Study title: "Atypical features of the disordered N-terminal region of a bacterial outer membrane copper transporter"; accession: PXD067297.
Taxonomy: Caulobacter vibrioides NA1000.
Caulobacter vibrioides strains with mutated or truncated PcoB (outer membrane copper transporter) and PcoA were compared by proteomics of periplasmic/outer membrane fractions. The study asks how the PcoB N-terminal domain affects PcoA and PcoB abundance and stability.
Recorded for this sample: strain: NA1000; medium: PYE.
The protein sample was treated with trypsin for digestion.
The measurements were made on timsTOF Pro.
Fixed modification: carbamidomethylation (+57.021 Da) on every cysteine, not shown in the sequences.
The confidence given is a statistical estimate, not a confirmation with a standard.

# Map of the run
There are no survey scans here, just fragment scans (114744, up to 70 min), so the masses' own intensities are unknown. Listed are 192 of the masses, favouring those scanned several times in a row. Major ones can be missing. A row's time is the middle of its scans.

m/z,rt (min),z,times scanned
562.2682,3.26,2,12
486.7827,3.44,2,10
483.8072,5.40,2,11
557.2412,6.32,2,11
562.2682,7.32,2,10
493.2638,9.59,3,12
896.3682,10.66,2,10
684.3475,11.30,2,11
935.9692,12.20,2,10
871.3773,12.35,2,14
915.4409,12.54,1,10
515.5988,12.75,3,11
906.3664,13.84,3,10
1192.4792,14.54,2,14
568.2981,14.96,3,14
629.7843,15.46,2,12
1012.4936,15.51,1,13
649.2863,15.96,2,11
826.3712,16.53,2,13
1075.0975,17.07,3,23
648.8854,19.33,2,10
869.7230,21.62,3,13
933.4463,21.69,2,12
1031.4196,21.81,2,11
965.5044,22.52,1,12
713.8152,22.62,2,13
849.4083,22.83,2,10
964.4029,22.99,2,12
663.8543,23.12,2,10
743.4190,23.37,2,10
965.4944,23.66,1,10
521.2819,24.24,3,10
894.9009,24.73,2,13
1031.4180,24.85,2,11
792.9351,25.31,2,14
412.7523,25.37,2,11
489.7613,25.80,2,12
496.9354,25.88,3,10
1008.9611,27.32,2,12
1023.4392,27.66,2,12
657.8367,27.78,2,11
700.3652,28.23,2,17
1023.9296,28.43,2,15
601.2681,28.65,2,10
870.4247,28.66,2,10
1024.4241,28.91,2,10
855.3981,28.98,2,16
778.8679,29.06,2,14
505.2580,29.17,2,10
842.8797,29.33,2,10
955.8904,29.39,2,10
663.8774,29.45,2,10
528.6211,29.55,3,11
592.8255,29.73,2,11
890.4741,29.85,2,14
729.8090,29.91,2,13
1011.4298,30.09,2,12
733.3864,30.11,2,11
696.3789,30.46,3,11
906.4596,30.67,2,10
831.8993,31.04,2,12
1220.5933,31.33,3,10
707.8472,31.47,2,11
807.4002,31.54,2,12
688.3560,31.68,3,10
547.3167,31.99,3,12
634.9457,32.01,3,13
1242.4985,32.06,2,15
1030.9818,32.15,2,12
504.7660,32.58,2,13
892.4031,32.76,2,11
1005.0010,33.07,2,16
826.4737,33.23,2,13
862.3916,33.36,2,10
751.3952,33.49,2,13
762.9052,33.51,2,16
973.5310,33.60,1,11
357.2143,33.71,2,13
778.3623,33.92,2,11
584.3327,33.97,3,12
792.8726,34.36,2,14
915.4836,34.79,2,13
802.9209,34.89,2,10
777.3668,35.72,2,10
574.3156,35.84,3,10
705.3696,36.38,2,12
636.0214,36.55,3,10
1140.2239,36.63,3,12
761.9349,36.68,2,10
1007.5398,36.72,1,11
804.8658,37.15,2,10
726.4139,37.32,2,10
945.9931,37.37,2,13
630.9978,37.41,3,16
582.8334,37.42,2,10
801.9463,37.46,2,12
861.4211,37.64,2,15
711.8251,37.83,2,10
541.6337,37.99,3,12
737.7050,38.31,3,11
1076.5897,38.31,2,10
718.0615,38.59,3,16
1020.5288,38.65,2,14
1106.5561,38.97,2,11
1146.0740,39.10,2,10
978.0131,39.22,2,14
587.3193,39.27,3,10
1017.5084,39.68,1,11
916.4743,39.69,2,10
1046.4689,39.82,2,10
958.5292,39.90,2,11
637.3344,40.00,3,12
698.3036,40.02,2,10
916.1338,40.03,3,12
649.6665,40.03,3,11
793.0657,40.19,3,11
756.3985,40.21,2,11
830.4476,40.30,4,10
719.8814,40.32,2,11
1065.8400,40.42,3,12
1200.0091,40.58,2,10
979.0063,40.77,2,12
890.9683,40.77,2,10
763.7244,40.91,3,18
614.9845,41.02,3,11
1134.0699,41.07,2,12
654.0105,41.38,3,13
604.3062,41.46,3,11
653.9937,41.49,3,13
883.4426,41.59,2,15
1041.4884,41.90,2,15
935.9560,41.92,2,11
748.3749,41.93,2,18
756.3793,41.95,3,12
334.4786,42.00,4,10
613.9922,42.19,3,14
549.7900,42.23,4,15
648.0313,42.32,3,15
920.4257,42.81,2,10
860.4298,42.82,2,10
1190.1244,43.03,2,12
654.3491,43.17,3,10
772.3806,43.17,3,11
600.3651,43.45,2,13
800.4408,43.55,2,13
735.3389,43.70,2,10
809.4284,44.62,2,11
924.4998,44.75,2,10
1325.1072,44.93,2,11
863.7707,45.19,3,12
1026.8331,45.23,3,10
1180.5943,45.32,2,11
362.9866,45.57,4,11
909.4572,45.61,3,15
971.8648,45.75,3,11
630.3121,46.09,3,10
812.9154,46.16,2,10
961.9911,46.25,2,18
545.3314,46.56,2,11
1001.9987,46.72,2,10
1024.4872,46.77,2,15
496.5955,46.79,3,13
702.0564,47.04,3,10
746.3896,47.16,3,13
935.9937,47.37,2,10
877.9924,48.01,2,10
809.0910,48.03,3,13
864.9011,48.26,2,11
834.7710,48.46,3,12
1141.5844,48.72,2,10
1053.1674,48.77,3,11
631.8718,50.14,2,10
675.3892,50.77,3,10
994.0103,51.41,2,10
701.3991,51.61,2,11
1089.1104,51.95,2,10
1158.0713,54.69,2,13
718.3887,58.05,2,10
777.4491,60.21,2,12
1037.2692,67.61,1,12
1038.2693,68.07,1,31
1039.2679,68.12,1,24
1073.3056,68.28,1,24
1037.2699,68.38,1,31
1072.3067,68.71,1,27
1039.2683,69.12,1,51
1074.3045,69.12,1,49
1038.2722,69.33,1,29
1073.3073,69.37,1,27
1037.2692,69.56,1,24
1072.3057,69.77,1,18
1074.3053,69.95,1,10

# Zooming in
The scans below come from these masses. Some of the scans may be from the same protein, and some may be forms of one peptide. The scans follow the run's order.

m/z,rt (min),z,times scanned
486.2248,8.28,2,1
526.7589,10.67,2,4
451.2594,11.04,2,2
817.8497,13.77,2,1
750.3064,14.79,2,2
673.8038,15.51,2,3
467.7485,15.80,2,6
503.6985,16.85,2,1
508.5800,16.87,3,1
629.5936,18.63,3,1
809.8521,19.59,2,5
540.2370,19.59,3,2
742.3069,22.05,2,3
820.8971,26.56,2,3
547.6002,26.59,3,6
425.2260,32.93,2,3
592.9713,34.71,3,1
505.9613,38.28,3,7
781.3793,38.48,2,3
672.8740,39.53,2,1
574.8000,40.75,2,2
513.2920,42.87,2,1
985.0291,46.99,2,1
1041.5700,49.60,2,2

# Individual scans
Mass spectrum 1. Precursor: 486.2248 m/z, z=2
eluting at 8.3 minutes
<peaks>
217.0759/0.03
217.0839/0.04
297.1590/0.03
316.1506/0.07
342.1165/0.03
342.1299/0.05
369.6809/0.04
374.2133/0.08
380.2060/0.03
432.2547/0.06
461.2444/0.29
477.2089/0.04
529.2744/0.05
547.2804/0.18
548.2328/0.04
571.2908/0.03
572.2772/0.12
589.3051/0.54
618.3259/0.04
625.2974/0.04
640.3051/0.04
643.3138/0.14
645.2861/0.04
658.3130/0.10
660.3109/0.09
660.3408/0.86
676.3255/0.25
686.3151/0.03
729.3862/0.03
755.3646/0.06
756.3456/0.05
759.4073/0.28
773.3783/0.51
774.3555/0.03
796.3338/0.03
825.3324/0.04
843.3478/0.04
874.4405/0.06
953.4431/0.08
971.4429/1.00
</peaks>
Annotated peaks:
ion	m/z
precursor	971.4429
y6	773.3783
y5	676.3255
y4	547.2804
y5-H2O	658.3130
y6-H2O	755.3646
y3	432.2547
y4-H2O	529.2744
int. PED	342.1299
y6-NH3	756.3456
b7	825.3324
Interpretation: [Gln->pyro-Glu]-QSPEDREK (99%)
Protein: Succinate dehydrogenase iron-sulfur subunit (CCNA_03641, A0A0H3CC40)

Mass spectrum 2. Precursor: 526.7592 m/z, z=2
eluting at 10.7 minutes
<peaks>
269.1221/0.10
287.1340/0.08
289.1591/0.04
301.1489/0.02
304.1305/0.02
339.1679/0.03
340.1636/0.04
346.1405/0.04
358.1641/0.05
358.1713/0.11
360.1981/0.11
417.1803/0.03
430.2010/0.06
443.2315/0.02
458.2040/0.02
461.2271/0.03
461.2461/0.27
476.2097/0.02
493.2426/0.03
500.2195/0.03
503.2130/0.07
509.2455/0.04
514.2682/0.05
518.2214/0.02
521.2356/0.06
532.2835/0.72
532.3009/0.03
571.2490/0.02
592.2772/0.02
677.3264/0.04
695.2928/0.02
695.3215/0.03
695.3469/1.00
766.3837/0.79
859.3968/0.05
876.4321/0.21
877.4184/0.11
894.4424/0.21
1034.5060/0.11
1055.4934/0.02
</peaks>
Annotated peaks:
ion	m/z
y7	695.3469
y8	766.3837
y6	532.2835
y5	461.2461
y9-H2O	876.4321
y9	894.4424
y9-NH3	877.4184
y4	360.1981
b4	358.1713
b3-H2O	269.1221
b3	287.1340
b5	521.2356
y6-H2O	514.2682
b4-H2O	340.1636
y3	289.1591
y7-H2O 2+	339.1679
a5	493.2426
int. TQA	301.1489
b6	592.2772
y5-H2O	443.2315
Interpretation: GTQAYATAGGR (99%)
Protein: Phenylalanine-4-hydroxylase (phhA, Q9A7V7)

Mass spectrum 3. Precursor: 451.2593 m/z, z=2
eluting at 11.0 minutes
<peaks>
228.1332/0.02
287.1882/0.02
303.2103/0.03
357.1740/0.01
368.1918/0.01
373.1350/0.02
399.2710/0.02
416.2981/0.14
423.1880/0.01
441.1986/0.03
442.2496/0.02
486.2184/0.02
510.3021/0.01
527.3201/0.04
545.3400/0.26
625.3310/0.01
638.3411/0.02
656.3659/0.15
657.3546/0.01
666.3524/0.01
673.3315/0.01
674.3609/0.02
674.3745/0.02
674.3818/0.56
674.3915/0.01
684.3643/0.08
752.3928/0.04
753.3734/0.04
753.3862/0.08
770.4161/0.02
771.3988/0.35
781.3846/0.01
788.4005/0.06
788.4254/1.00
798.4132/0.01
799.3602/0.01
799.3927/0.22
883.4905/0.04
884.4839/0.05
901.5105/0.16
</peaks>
Annotated peaks:
ion	m/z
y6	788.4254
y5	674.3818
y6-NH3	771.3988
y4	545.3400
precursor	901.5105
y5-H2O	656.3659
y3	416.2981
y2	303.2103
int. NEE	373.1350
y3-NH3	399.2710
y6-H2O	770.4161
b2	228.1332
b4	486.2184
precursor-H2O 2+	442.2496
y5-NH3	657.3546
b3	357.1740
Interpretation: INEELKR (99%)
Protein: Phenylalanine-4-hydroxylase (phhA, Q9A7V7)

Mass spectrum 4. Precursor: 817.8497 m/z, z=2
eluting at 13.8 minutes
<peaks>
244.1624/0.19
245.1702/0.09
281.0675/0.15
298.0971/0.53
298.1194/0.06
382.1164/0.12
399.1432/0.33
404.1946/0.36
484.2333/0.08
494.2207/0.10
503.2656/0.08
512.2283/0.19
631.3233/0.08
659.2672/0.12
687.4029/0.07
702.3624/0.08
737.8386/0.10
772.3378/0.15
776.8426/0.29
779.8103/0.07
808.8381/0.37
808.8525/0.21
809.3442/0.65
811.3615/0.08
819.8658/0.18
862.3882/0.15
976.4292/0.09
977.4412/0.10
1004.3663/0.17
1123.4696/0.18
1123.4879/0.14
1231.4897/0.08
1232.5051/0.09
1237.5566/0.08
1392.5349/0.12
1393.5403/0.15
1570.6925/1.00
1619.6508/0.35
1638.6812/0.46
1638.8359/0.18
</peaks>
Annotated peaks:
ion	m/z
precursor-NH3 2+	809.3442
b2	298.0971
precursor-H2O 2+	808.8381
y3	404.1946
b3	399.1432
y2	244.1624
b4	512.2283
y9	1123.4696
b8	1004.3663
y7	862.3882
b5	659.2672
y12 2+	737.8386
b4-H2O	494.2207
y8 13C	977.4412
y8	976.4292
b10	1231.4897
a4	484.2333
y5	631.3233
y6	702.3624
y4	503.2656
Interpretation: CHTIM[Oxidation]NCAQVCPK (99%)
Protein: Succinate dehydrogenase iron-sulfur subunit (CCNA_03641, A0A0H3CC40)

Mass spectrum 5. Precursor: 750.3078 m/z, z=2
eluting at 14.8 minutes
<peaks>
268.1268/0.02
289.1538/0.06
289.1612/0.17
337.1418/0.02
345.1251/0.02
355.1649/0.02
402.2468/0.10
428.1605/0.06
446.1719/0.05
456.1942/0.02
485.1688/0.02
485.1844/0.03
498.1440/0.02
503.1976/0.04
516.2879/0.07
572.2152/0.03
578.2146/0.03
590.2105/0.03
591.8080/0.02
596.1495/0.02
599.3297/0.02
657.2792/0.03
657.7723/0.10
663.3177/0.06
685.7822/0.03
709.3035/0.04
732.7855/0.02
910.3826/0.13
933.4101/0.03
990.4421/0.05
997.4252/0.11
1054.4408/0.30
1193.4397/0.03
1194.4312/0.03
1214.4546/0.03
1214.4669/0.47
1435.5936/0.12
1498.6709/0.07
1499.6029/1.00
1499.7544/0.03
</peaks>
Annotated peaks:
ion	m/z
precursor	1499.6029
y11	1214.4669
y10	1054.4408
y3	289.1612
y8	910.3826
y9	997.4252
y4	402.2468
y5	516.2879
b4-H2O	428.1605
y6	663.3177
b4	446.1719
y10-CH4SO	990.4421
b5	503.1976
b11-NH3	1194.4312
b5-H2O	485.1844
y13 2+	685.7822
y12 2+	657.2792
b11-H2O	1193.4397
b6-H2O	572.2152
b3-H2O	268.1268
y6-CH4SO	599.3297
Interpretation: EGVCGSCSM[Oxidation]NIGGR (99%)
Protein: Succinate dehydrogenase iron-sulfur subunit (CCNA_03641, A0A0H3CC40)

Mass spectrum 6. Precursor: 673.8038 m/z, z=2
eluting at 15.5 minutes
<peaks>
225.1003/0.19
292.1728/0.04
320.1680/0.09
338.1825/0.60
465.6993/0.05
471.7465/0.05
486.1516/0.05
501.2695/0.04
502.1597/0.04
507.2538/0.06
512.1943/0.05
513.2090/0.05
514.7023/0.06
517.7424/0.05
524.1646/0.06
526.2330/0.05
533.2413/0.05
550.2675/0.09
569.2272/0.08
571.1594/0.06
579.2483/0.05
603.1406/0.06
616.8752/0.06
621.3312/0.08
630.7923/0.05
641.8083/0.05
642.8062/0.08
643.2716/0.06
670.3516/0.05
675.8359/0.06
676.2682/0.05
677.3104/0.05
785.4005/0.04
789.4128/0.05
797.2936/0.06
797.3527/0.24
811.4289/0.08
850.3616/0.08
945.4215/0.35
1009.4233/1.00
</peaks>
Annotated peaks:
ion	m/z
y9	1009.4233
b3	338.1825
y7	797.3527
b2	225.1003
b5	550.2675
b3-H2O	320.1680
y4-NH3	569.2272
y5	643.2716
precursor-CH4SO 2+	641.8083
Interpretation: SHIPDGPGYM[Oxidation]EK (90%)
Protein: N-carbamoylputrescine amidase (CCNA_00212, A0A0H3C689)

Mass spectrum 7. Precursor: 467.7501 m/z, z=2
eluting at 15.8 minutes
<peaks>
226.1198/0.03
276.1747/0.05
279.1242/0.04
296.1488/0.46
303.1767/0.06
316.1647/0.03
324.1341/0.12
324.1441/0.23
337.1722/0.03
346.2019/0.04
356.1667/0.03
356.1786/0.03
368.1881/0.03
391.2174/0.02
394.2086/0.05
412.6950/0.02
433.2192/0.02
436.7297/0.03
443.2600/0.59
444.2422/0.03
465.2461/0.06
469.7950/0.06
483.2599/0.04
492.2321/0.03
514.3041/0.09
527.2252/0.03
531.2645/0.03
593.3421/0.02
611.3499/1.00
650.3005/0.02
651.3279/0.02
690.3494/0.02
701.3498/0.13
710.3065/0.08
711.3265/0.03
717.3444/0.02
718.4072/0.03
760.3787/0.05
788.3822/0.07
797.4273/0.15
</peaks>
Annotated peaks:
ion	m/z
y7	611.3499
y5	443.2600
a2	296.1488
b2	324.1441
y8	797.4273
b8	788.3822
int. PAPAGA	465.2461
int. PAPAG	394.2086
int. PAG	226.1198
b4	492.2321
b7	717.3444
Interpretation: HWPAPAGAK (99%)
Protein: Succinate dehydrogenase iron-sulfur subunit (CCNA_03641, A0A0H3CC40)

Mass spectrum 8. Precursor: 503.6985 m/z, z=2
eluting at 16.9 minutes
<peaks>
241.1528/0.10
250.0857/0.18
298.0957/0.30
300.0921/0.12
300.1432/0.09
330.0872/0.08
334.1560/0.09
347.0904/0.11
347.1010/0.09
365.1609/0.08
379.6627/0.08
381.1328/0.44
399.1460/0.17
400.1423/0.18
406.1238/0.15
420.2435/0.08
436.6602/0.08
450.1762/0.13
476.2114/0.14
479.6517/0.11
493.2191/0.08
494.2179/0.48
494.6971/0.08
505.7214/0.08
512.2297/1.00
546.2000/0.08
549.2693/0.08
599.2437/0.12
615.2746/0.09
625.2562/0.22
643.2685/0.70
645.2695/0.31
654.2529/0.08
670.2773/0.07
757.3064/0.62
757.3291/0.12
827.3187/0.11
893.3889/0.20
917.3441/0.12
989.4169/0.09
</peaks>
Compared with scan 4, the neutral mass is about 628.30 Da lighter. The peaks in common include that scan's b2, b3 and b4.
Annotated peaks:
ion	m/z
b4	512.2297
b5	643.2685
b6	757.3064
b4-H2O	494.2179
b3-H2O	381.1328
b2	298.0957
b5-H2O	625.2562
y2	250.0857
b3	399.1460
int. MNC	406.1238
b7	917.3441
a5	615.2746
y3-NH3	347.1010
precursor-H2O 2+	494.6971
Interpretation: CHTIMNCA (99%)
Protein: Succinate dehydrogenase iron-sulfur subunit (CCNA_03641, A0A0H3CC40)

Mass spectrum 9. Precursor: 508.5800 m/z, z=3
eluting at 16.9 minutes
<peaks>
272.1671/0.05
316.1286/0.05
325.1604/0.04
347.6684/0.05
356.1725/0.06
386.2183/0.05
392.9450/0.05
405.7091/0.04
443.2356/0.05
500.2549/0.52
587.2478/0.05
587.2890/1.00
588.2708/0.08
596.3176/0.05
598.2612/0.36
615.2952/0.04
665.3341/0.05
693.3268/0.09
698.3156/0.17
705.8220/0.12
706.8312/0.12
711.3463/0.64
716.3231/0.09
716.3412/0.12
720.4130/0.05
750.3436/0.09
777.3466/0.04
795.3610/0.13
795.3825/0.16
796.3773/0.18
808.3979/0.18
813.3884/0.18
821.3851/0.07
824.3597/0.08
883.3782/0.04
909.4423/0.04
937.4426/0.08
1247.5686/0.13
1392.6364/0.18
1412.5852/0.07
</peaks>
Annotated peaks:
ion	m/z
y6	587.2890
b5	711.3463
y5	500.2549
int. YRYD	598.2612
b6	808.3979
y12-H2O	1392.6364
y8	813.3884
y7-H2O	698.3156
y8-H2O	795.3825
y11	1247.5686
y12 2+	705.8220
y7	716.3412
b5-H2O	693.3268
b7	937.4426
b5 2+	356.1725
y4	443.2356
y2	272.1671
y3	386.2183
b4	596.3176
b5-NH3 2+	347.6684
y11-H2O 2+	615.2952
a7	909.4423
Interpretation: IYRYDPESGGNPR (99%)
Protein: Succinate dehydrogenase iron-sulfur subunit (CCNA_03641, A0A0H3CC40)

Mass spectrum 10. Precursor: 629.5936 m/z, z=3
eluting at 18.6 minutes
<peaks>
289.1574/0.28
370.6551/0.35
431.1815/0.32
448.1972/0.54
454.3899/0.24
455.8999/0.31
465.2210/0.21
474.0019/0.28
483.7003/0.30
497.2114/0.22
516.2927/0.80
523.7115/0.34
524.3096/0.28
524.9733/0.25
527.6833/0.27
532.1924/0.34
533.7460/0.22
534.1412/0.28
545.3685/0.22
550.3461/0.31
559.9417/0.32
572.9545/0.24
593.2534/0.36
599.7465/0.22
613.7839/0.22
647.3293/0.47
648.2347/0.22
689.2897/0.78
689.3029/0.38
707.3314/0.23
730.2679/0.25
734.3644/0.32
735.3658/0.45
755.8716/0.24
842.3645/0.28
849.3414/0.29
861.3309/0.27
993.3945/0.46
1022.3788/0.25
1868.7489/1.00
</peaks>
Annotated peaks:
ion	m/z
y5	516.2927
y6	647.3293
b9	993.3945
b6	689.3029
y7	734.3644
b7	849.3414
y3	289.1574
y11 2+	599.7465
Interpretation: SCREGVCGSCSMNIGGR (90%)
Protein: Succinate dehydrogenase iron-sulfur subunit (CCNA_03641, A0A0H3CC40)

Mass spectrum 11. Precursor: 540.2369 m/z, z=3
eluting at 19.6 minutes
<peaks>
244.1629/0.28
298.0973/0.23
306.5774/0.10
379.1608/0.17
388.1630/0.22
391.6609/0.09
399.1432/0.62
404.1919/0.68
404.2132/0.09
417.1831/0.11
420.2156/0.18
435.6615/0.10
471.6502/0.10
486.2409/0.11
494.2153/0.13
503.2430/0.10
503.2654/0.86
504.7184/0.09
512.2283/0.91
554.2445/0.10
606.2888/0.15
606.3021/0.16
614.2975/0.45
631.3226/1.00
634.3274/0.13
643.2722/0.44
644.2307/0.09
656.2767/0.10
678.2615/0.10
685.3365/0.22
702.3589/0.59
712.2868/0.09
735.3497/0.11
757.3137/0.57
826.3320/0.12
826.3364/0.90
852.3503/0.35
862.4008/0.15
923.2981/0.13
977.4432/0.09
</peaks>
Against scan 4, this peptide measures about 16.00 Da lighter. The peaks in common include that scan's b3, b4, y2, y3, y4, y5, y6 and y7. Shifted by that mass: that scan's b5 to 643.2722.
Annotated peaks:
ion	m/z
y5	631.3226
b4	512.2283
y4	503.2654
y3	404.1919
b3	399.1432
y6	702.3589
b6	757.3137
y5-NH3	614.2975
b5	643.2722
y2	244.1629
b2	298.0973
int. QVC	388.1630
y6-NH3	685.3365
b6 2+	379.1608
y7	862.4008
b4-H2O	494.2153
y4-NH3	486.2409
y9 2+	554.2445
Interpretation: CHTIMNCAQVCPK (99%)
Protein: Succinate dehydrogenase iron-sulfur subunit (CCNA_03641, A0A0H3CC40)

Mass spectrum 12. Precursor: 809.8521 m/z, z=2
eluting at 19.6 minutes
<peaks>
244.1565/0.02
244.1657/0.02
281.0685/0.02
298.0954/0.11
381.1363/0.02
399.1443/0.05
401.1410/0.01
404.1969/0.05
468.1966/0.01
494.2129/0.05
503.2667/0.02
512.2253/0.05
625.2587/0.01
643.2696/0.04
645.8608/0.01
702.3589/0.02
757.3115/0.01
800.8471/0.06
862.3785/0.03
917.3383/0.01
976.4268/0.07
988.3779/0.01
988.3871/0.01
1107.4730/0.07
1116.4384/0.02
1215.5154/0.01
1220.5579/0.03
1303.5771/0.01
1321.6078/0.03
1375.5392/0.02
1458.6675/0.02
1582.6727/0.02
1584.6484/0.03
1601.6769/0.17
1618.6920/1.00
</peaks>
The same neutral mass as scan 11, in a different charge state and at about the same time. The peaks in common include that scan's b3, b4, b5, b6, y2, y3, y4 and y6.
Annotated peaks:
ion	m/z
precursor	1618.6920
b2	298.0954
y9	1107.4730
y8	976.4268
precursor-H2O 2+	800.8471
b3	399.1443
b4-H2O	494.2129
y3	404.1969
b4	512.2253
b5	643.2696
y10	1220.5579
y11	1321.6078
y12	1458.6675
y6	702.3589
b9	1116.4384
y2	244.1657
b3-H2O	381.1363
y4	503.2667
b11	1375.5392
b6	757.3115
b10	1215.5154
b5-H2O	625.2587
b8	988.3779
b7	917.3383
Interpretation: CHTIMNCAQVCPK (99%)
Protein: Succinate dehydrogenase iron-sulfur subunit (CCNA_03641, A0A0H3CC40)

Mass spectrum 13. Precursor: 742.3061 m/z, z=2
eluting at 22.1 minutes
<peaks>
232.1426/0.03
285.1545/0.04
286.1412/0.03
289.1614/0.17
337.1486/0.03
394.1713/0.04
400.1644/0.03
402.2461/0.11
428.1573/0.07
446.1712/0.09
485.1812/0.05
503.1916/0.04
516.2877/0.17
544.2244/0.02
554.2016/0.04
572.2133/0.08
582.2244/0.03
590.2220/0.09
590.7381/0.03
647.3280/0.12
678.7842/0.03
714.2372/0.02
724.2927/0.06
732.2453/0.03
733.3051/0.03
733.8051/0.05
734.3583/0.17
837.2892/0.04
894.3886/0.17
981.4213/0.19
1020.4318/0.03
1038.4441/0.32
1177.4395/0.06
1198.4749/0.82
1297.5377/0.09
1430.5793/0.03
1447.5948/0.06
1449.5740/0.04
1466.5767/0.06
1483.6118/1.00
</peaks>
Compared with scan 5, this peptide measures about 16.00 Da lighter. Recurring here: scan 5's b4, b5, y3, y4 and y5. Moved by the same mass: scan 5's y6 to 647.3280, y8 to 894.3886, y9 to 981.4213, y10 to 1038.4441, y11 to 1198.4749.
Annotated peaks:
ion	m/z
precursor	1483.6118
y11	1198.4749
y10	1038.4441
y9	981.4213
y7	734.3583
y3	289.1614
y8	894.3886
y5	516.2877
y6	647.3280
y4	402.2461
b4	446.1712
b6	590.2220
y12	1297.5377
b6-H2O	572.2133
b4-H2O	428.1573
b11-H2O	1177.4395
b5-H2O	485.1812
precursor-H2O 2+ 13C	733.8051
b8	837.2892
b5	503.1916
int. NIG	285.1545
b7-H2O	732.2453
precursor-H2O 2+	733.3051
y11-H2O 2+	590.7381
y2	232.1426
y10-H2O	1020.4318
b3	286.1412
Interpretation: EGVCGSCSMNIGGR (99%)
Protein: Succinate dehydrogenase iron-sulfur subunit (CCNA_03641, A0A0H3CC40)

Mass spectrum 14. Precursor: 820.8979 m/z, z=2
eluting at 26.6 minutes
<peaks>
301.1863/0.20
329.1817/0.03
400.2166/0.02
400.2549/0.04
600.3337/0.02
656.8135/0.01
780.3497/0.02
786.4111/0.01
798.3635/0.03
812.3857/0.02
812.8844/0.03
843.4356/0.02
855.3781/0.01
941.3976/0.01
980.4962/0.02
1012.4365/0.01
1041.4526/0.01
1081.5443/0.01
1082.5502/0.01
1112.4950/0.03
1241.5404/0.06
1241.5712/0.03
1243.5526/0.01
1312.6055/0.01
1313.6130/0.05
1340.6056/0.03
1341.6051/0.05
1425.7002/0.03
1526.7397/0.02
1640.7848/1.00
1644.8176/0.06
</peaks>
Annotated peaks:
ion	m/z
precursor	1640.7848
y3	301.1863
b11	1241.5404
y4	400.2549
precursor-NH3 2+ 13C	812.8844
b7	798.3635
y11	1241.5712
y13	1425.7002
b12	1340.6056
b10	1112.4950
b3	329.1817
y8	843.4356
b7-H2O	780.3497
b4	400.2166
y9	980.4962
y6	600.3337
precursor-NH3 2+	812.3857
y14	1526.7397
y12 2+	656.8135
y10 13C	1082.5502
b8	855.3781
b9	1041.4526
y12	1312.6055
y7	786.4111
y10	1081.5443
Interpretation: NTLACTHGWAEVPGK (99%)
Protein: Succinate dehydrogenase iron-sulfur subunit (CCNA_03641, A0A0H3CC40)

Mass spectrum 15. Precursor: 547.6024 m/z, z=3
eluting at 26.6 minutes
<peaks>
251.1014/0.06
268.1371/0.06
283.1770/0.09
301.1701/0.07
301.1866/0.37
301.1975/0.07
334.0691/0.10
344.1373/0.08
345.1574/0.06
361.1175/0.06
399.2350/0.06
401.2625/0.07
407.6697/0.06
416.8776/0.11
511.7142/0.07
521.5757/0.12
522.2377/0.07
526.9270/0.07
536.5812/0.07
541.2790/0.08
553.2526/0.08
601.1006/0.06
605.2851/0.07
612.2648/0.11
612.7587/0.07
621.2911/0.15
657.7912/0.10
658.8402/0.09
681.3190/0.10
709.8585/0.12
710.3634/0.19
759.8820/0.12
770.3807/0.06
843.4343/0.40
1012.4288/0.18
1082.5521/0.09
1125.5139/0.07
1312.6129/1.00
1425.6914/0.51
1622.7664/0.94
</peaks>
Same neutral mass as scan 14, at another charge and at about the same time. The peaks in common include that scan's y3, y8, y12 and y13.
Annotated peaks:
ion	m/z
y12	1312.6129
y13	1425.6914
y8	843.4343
y3	301.1866
y11 2+	621.2911
b11-H2O 2+	612.2648
y3-H2O	283.1770
y10 2+	541.2790
b11-NH3 2+	612.7587
int. LAC	345.1574
Interpretation: NTLACTHGWAEVPGK (90%)
Protein: Succinate dehydrogenase iron-sulfur subunit (CCNA_03641, A0A0H3CC40)

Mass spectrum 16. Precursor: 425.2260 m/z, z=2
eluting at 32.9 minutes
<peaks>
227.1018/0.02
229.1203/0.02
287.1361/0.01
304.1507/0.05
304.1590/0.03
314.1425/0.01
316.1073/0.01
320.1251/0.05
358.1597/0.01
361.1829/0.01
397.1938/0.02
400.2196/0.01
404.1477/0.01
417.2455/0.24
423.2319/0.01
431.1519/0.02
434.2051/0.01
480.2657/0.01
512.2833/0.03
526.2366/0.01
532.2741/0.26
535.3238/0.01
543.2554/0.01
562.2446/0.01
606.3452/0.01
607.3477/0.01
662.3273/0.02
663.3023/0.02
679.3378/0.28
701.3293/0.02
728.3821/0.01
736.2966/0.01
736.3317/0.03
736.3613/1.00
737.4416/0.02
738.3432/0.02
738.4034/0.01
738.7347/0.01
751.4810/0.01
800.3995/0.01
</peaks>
Annotated peaks:
ion	m/z
y6	736.3613
y5	679.3378
y4	532.2741
y3	417.2455
int. GFD	320.1251
y2	304.1590
y5-NH3	662.3273
int. DL	229.1203
y2-NH3	287.1361
int. DLE	358.1597
y3-NH3	400.2196
Interpretation: IGFDLER (99%)
Protein: Phenylalanine-4-hydroxylase (phhA, Q9A7V7)

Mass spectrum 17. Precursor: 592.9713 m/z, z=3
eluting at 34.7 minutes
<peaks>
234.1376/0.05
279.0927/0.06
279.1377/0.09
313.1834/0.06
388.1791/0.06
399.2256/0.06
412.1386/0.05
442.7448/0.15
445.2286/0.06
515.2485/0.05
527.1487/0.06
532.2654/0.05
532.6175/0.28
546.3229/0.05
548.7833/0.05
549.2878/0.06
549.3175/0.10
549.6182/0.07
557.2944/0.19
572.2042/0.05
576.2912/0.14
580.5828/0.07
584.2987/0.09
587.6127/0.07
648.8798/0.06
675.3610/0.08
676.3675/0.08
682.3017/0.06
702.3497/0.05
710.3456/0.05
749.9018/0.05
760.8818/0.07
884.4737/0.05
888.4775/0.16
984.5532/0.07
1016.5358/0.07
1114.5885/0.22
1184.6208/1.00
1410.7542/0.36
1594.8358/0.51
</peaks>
Annotated peaks: -
Interpretation: not identified

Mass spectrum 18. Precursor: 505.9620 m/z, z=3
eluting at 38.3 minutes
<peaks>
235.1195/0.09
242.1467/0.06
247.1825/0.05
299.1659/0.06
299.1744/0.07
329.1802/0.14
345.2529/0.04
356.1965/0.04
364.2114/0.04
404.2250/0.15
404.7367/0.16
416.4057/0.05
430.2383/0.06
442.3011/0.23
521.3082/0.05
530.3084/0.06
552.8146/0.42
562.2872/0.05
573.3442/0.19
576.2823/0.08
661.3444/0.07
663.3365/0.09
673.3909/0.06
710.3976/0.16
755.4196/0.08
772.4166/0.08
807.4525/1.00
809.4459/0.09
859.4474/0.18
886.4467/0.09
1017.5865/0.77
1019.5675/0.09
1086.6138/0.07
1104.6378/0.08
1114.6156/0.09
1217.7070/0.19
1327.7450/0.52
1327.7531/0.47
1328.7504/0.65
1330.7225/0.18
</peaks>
Annotated peaks:
ion	m/z
y7	807.4525
y9	1017.5865
y12-NH3	1328.7504
y12-H2O	1327.7531
y10 2+	552.8146
y4	442.3011
y11	1217.7070
y5	573.3442
y6	710.3976
y7 2+	404.2250
int. QIS	329.1802
int. PH	235.1195
y10	1104.6378
y10-H2O	1086.6138
b3	299.1744
int. PHMPVV	661.3444
y12 2+	673.3909
y3	345.2529
Interpretation: AVQISPLPHMPVVK (99%)
Protein: Succinate dehydrogenase iron-sulfur subunit (CCNA_03641, A0A0H3CC40)

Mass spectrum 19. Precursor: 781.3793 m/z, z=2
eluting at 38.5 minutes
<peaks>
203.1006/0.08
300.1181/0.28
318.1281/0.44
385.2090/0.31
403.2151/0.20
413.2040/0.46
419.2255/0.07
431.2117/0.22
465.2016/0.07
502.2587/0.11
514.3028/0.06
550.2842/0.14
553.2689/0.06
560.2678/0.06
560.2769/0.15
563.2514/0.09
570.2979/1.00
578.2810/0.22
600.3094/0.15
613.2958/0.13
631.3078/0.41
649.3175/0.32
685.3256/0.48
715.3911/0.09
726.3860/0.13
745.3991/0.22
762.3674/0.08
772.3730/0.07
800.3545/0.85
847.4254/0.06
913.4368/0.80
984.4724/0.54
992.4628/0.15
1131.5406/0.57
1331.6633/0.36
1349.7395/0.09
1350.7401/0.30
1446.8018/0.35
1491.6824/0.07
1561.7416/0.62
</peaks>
Annotated peaks:
ion	m/z
y5	570.2979
y7	800.3545
y8	913.4368
precursor	1561.7416
y10	1131.5406
y9	984.4724
y6	685.3256
b4-H2O	413.2040
b3	318.1281
b6-H2O	631.3078
y12	1331.6633
b6	649.3175
b3-H2O	300.1181
b5	578.2810
b4	431.2117
a4	403.2151
b9	992.4628
a5	550.2842
a2	203.1006
precursor-H2O 2+	772.3730
int. SIFA	419.2255
b5-H2O	560.2678
y5-NH3	553.2689
Interpretation: TESIFALDDPSPNR (99%)
Protein: Phenylalanine-4-hydroxylase (phhA, Q9A7V7)

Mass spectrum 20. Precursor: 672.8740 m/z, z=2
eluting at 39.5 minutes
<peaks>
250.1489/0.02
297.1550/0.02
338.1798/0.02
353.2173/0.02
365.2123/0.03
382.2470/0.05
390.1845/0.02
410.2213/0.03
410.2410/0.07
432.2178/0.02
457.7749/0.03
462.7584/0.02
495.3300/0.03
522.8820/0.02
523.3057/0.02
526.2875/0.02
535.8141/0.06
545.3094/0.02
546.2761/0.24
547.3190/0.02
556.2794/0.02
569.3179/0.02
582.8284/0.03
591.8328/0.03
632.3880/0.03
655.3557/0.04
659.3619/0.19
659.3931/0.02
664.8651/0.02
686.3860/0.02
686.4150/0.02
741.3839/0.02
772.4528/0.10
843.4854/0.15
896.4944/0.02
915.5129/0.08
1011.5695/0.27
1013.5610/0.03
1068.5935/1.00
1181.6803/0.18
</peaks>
Annotated peaks:
ion	m/z
y10	1068.5935
y9	1011.5695
y4	546.2761
y5	659.3619
y11	1181.6803
y7	843.4854
y6	772.4528
y11-NH3 2+	582.8284
y10-NH3 2+	526.2875
int. GPAA	297.1550
int. PAAL	353.2173
y2	338.1798
b7	686.3860
Interpretation: YLGPAALLHAYR (99%)
Protein: Succinate dehydrogenase iron-sulfur subunit (CCNA_03641, A0A0H3CC40)

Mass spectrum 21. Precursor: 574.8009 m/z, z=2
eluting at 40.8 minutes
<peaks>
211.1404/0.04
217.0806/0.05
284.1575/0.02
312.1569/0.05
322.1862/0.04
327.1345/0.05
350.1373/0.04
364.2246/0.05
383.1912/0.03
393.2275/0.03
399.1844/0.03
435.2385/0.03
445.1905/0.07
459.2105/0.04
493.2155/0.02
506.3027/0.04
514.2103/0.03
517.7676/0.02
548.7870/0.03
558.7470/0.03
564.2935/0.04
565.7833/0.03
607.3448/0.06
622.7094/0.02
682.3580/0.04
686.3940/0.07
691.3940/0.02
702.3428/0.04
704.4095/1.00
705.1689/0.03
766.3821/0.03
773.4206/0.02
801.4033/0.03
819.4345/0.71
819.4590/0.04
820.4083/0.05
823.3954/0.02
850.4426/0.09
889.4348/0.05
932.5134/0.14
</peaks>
Annotated peaks:
ion	m/z
y6	704.4095
y7	819.4345
y8	932.5134
b4	445.1905
y6-H2O	686.3940
y5	607.3448
b3-H2O	312.1569
b2	217.0806
y4	506.3027
y2	322.1862
precursor-H2O 2+	565.7833
y3	393.2275
Interpretation: N[Deamidated]TIDPTLAFR (95%)
Protein: Succinate dehydrogenase iron-sulfur subunit (CCNA_03641, A0A0H3CC40)

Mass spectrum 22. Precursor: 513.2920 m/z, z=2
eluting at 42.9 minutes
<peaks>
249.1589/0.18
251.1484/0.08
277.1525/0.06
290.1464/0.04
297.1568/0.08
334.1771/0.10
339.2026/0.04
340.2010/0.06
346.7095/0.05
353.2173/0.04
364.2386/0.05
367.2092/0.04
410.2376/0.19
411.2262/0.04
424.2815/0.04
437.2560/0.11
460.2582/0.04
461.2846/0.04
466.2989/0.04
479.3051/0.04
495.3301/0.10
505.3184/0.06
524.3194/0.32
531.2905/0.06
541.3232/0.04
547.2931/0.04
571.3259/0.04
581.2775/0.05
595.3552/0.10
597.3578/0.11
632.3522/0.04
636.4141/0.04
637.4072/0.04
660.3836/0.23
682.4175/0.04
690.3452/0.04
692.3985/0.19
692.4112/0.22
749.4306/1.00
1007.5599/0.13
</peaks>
Relative to scan 20, the neutral mass is about 319.16 Da lighter. Moved by the same mass: scan 20's y5 to 340.2010 (y3 here), y7 to 524.3194 (y5 here), y9 to 692.4112 (y7 here), y10 to 749.4306 (y8 here).
Annotated peaks:
ion	m/z
y8	749.4306
y5	524.3194
y7	692.4112
a2	249.1589
b3	334.1771
y6	595.3552
int. LH	251.1484
int. GPAA	297.1568
b2	277.1525
y3	340.2010
y7 2+	346.7095
int. PAAL	353.2173
int. LGPA	339.2026
Interpretation: YLGPAALLHA (99%)
Protein: Succinate dehydrogenase iron-sulfur subunit (CCNA_03641, A0A0H3CC40)

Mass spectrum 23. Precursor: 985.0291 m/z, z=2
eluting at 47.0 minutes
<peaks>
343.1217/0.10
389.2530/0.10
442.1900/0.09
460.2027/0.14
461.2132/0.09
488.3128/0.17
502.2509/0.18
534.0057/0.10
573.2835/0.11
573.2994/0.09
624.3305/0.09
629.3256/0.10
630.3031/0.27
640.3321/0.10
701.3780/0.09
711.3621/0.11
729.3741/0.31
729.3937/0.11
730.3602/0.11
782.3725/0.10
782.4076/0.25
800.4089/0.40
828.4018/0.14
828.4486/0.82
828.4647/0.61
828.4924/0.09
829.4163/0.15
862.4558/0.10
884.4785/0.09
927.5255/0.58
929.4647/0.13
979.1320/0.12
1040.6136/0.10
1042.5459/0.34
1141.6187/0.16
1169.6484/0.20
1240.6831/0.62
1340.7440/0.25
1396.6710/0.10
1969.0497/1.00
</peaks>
Annotated peaks:
ion	m/z
precursor	1969.0497
y12	1240.6831
y8	828.4647
y9	927.5255
b9	800.4089
b11	1042.5459
b8	729.3741
b7	630.3031
b9-H2O	782.4076
y11	1169.6484
y4	488.3128
b12	1141.6187
b5	460.2027
b10	929.4647
b8-H2O	711.3621
b6	573.2835
y3	389.2530
y10	1040.6136
b5-H2O	442.1900
a8	701.3780
Interpretation: ASVSDIGVAEIVPGDAVLTR (99%)
Protein: Phenylalanine-4-hydroxylase (phhA, Q9A7V7)

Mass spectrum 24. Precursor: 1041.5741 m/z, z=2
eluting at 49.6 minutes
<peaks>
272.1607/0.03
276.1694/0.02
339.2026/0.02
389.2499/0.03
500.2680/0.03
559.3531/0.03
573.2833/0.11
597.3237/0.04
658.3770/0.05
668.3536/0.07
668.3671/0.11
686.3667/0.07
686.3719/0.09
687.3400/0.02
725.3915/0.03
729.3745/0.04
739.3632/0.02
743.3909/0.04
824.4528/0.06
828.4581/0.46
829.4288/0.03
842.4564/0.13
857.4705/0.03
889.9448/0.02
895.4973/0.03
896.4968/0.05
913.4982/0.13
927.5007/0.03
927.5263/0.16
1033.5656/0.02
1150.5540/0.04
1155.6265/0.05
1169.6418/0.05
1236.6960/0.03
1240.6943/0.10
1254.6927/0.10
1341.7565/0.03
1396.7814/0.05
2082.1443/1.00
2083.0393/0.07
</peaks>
Relative to scan 23, the neutral mass is about 113.09 Da heavier. The peaks in common include that scan's y3, y8, y9, y11 and y12. Moved by the same mass: that scan's b5 to 573.2833 (b6 here), b6 to 686.3719 (b7 here), b7 to 743.3909 (b8 here), b8 to 842.4564 (b9 here), b9 to 913.4982 (b10 here).
Annotated peaks:
ion	m/z
precursor	2082.1443
y8	828.4581
y9	927.5263
b9	842.4564
b10	913.4982
b6	573.2833
b7-H2O	668.3671
b13	1254.6927
y12	1240.6943
b7	686.3719
b9-H2O	824.4528
a7	658.3770
y11	1169.6418
y14	1396.7814
b12	1155.6265
b8	743.3909
b8-H2O	725.3915
y5	559.3531
b3	272.1607
y3	389.2499
b10-H2O	895.4973
b13-H2O	1236.6960
y2	276.1694
Interpretation: LASVSDIGVAEIVPGDAVLTR (99%)
Protein: Phenylalanine-4-hydroxylase (phhA, Q9A7V7)

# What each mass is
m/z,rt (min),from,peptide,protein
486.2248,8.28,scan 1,[Gln->pyro-Glu]-QSPEDREK,Succinate dehydrogenase iron-sulfur subunit (A0A0H3CC40)
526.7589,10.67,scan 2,GTQAYATAGGR,phhA
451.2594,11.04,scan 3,INEELKR,phhA
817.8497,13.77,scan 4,CHTIM[Oxidation]NCAQVCPK,Succinate dehydrogenase iron-sulfur subunit (A0A0H3CC40)
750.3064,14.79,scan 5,EGVCGSCSM[Oxidation]NIGGR,Succinate dehydrogenase iron-sulfur subunit (A0A0H3CC40)
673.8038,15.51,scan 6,SHIPDGPGYM[Oxidation]EK,N-carbamoylputrescine amidase (A0A0H3C689)
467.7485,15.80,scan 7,HWPAPAGAK,Succinate dehydrogenase iron-sulfur subunit (A0A0H3CC40)
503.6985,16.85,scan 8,CHTIMNCA,Succinate dehydrogenase iron-sulfur subunit (A0A0H3CC40)
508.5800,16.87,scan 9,IYRYDPESGGNPR,Succinate dehydrogenase iron-sulfur subunit (A0A0H3CC40)
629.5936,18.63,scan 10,SCREGVCGSCSMNIGGR,Succinate dehydrogenase iron-sulfur subunit (A0A0H3CC40)
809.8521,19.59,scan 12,CHTIMNCAQVCPK,Succinate dehydrogenase iron-sulfur subunit (A0A0H3CC40)
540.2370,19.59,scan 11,CHTIMNCAQVCPK,Succinate dehydrogenase iron-sulfur subunit (A0A0H3CC40)
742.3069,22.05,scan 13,EGVCGSCSMNIGGR,Succinate dehydrogenase iron-sulfur subunit (A0A0H3CC40)
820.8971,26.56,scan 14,NTLACTHGWAEVPGK,Succinate dehydrogenase iron-sulfur subunit (A0A0H3CC40)
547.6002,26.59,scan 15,NTLACTHGWAEVPGK,Succinate dehydrogenase iron-sulfur subunit (A0A0H3CC40)
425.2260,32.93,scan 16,IGFDLER,phhA
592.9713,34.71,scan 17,no label,-
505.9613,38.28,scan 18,AVQISPLPHMPVVK,Succinate dehydrogenase iron-sulfur subunit (A0A0H3CC40)
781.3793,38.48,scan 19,TESIFALDDPSPNR,phhA
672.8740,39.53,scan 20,YLGPAALLHAYR,Succinate dehydrogenase iron-sulfur subunit (A0A0H3CC40)
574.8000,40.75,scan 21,N[Deamidated]TIDPTLAFR,Succinate dehydrogenase iron-sulfur subunit (A0A0H3CC40)
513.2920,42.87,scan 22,YLGPAALLHA,Succinate dehydrogenase iron-sulfur subunit (A0A0H3CC40)
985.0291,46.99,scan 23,ASVSDIGVAEIVPGDAVLTR,phhA
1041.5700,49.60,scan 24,LASVSDIGVAEIVPGDAVLTR,phhA

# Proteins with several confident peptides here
- Scans 1, 4, 5, 7, 8, 9, 10, 11, 12, 13, 14, 15, 18, 20, 21 and 22: 12 peptides of Succinate dehydrogenase iron-sulfur subunit (CCNA_03641, A0A0H3CC40). These scans cover residues 17-25, 32-44, 68-77, 79-124, 157-164, 191-202 and 228-240 of its 260 residues.
- Scans 2, 3, 16, 19, 23 and 24: 6 peptides of Phenylalanine-4-hydroxylase (phhA, Q9A7V7). These scans cover residues 74-80, 197-217 and 256-287 of its 294 residues.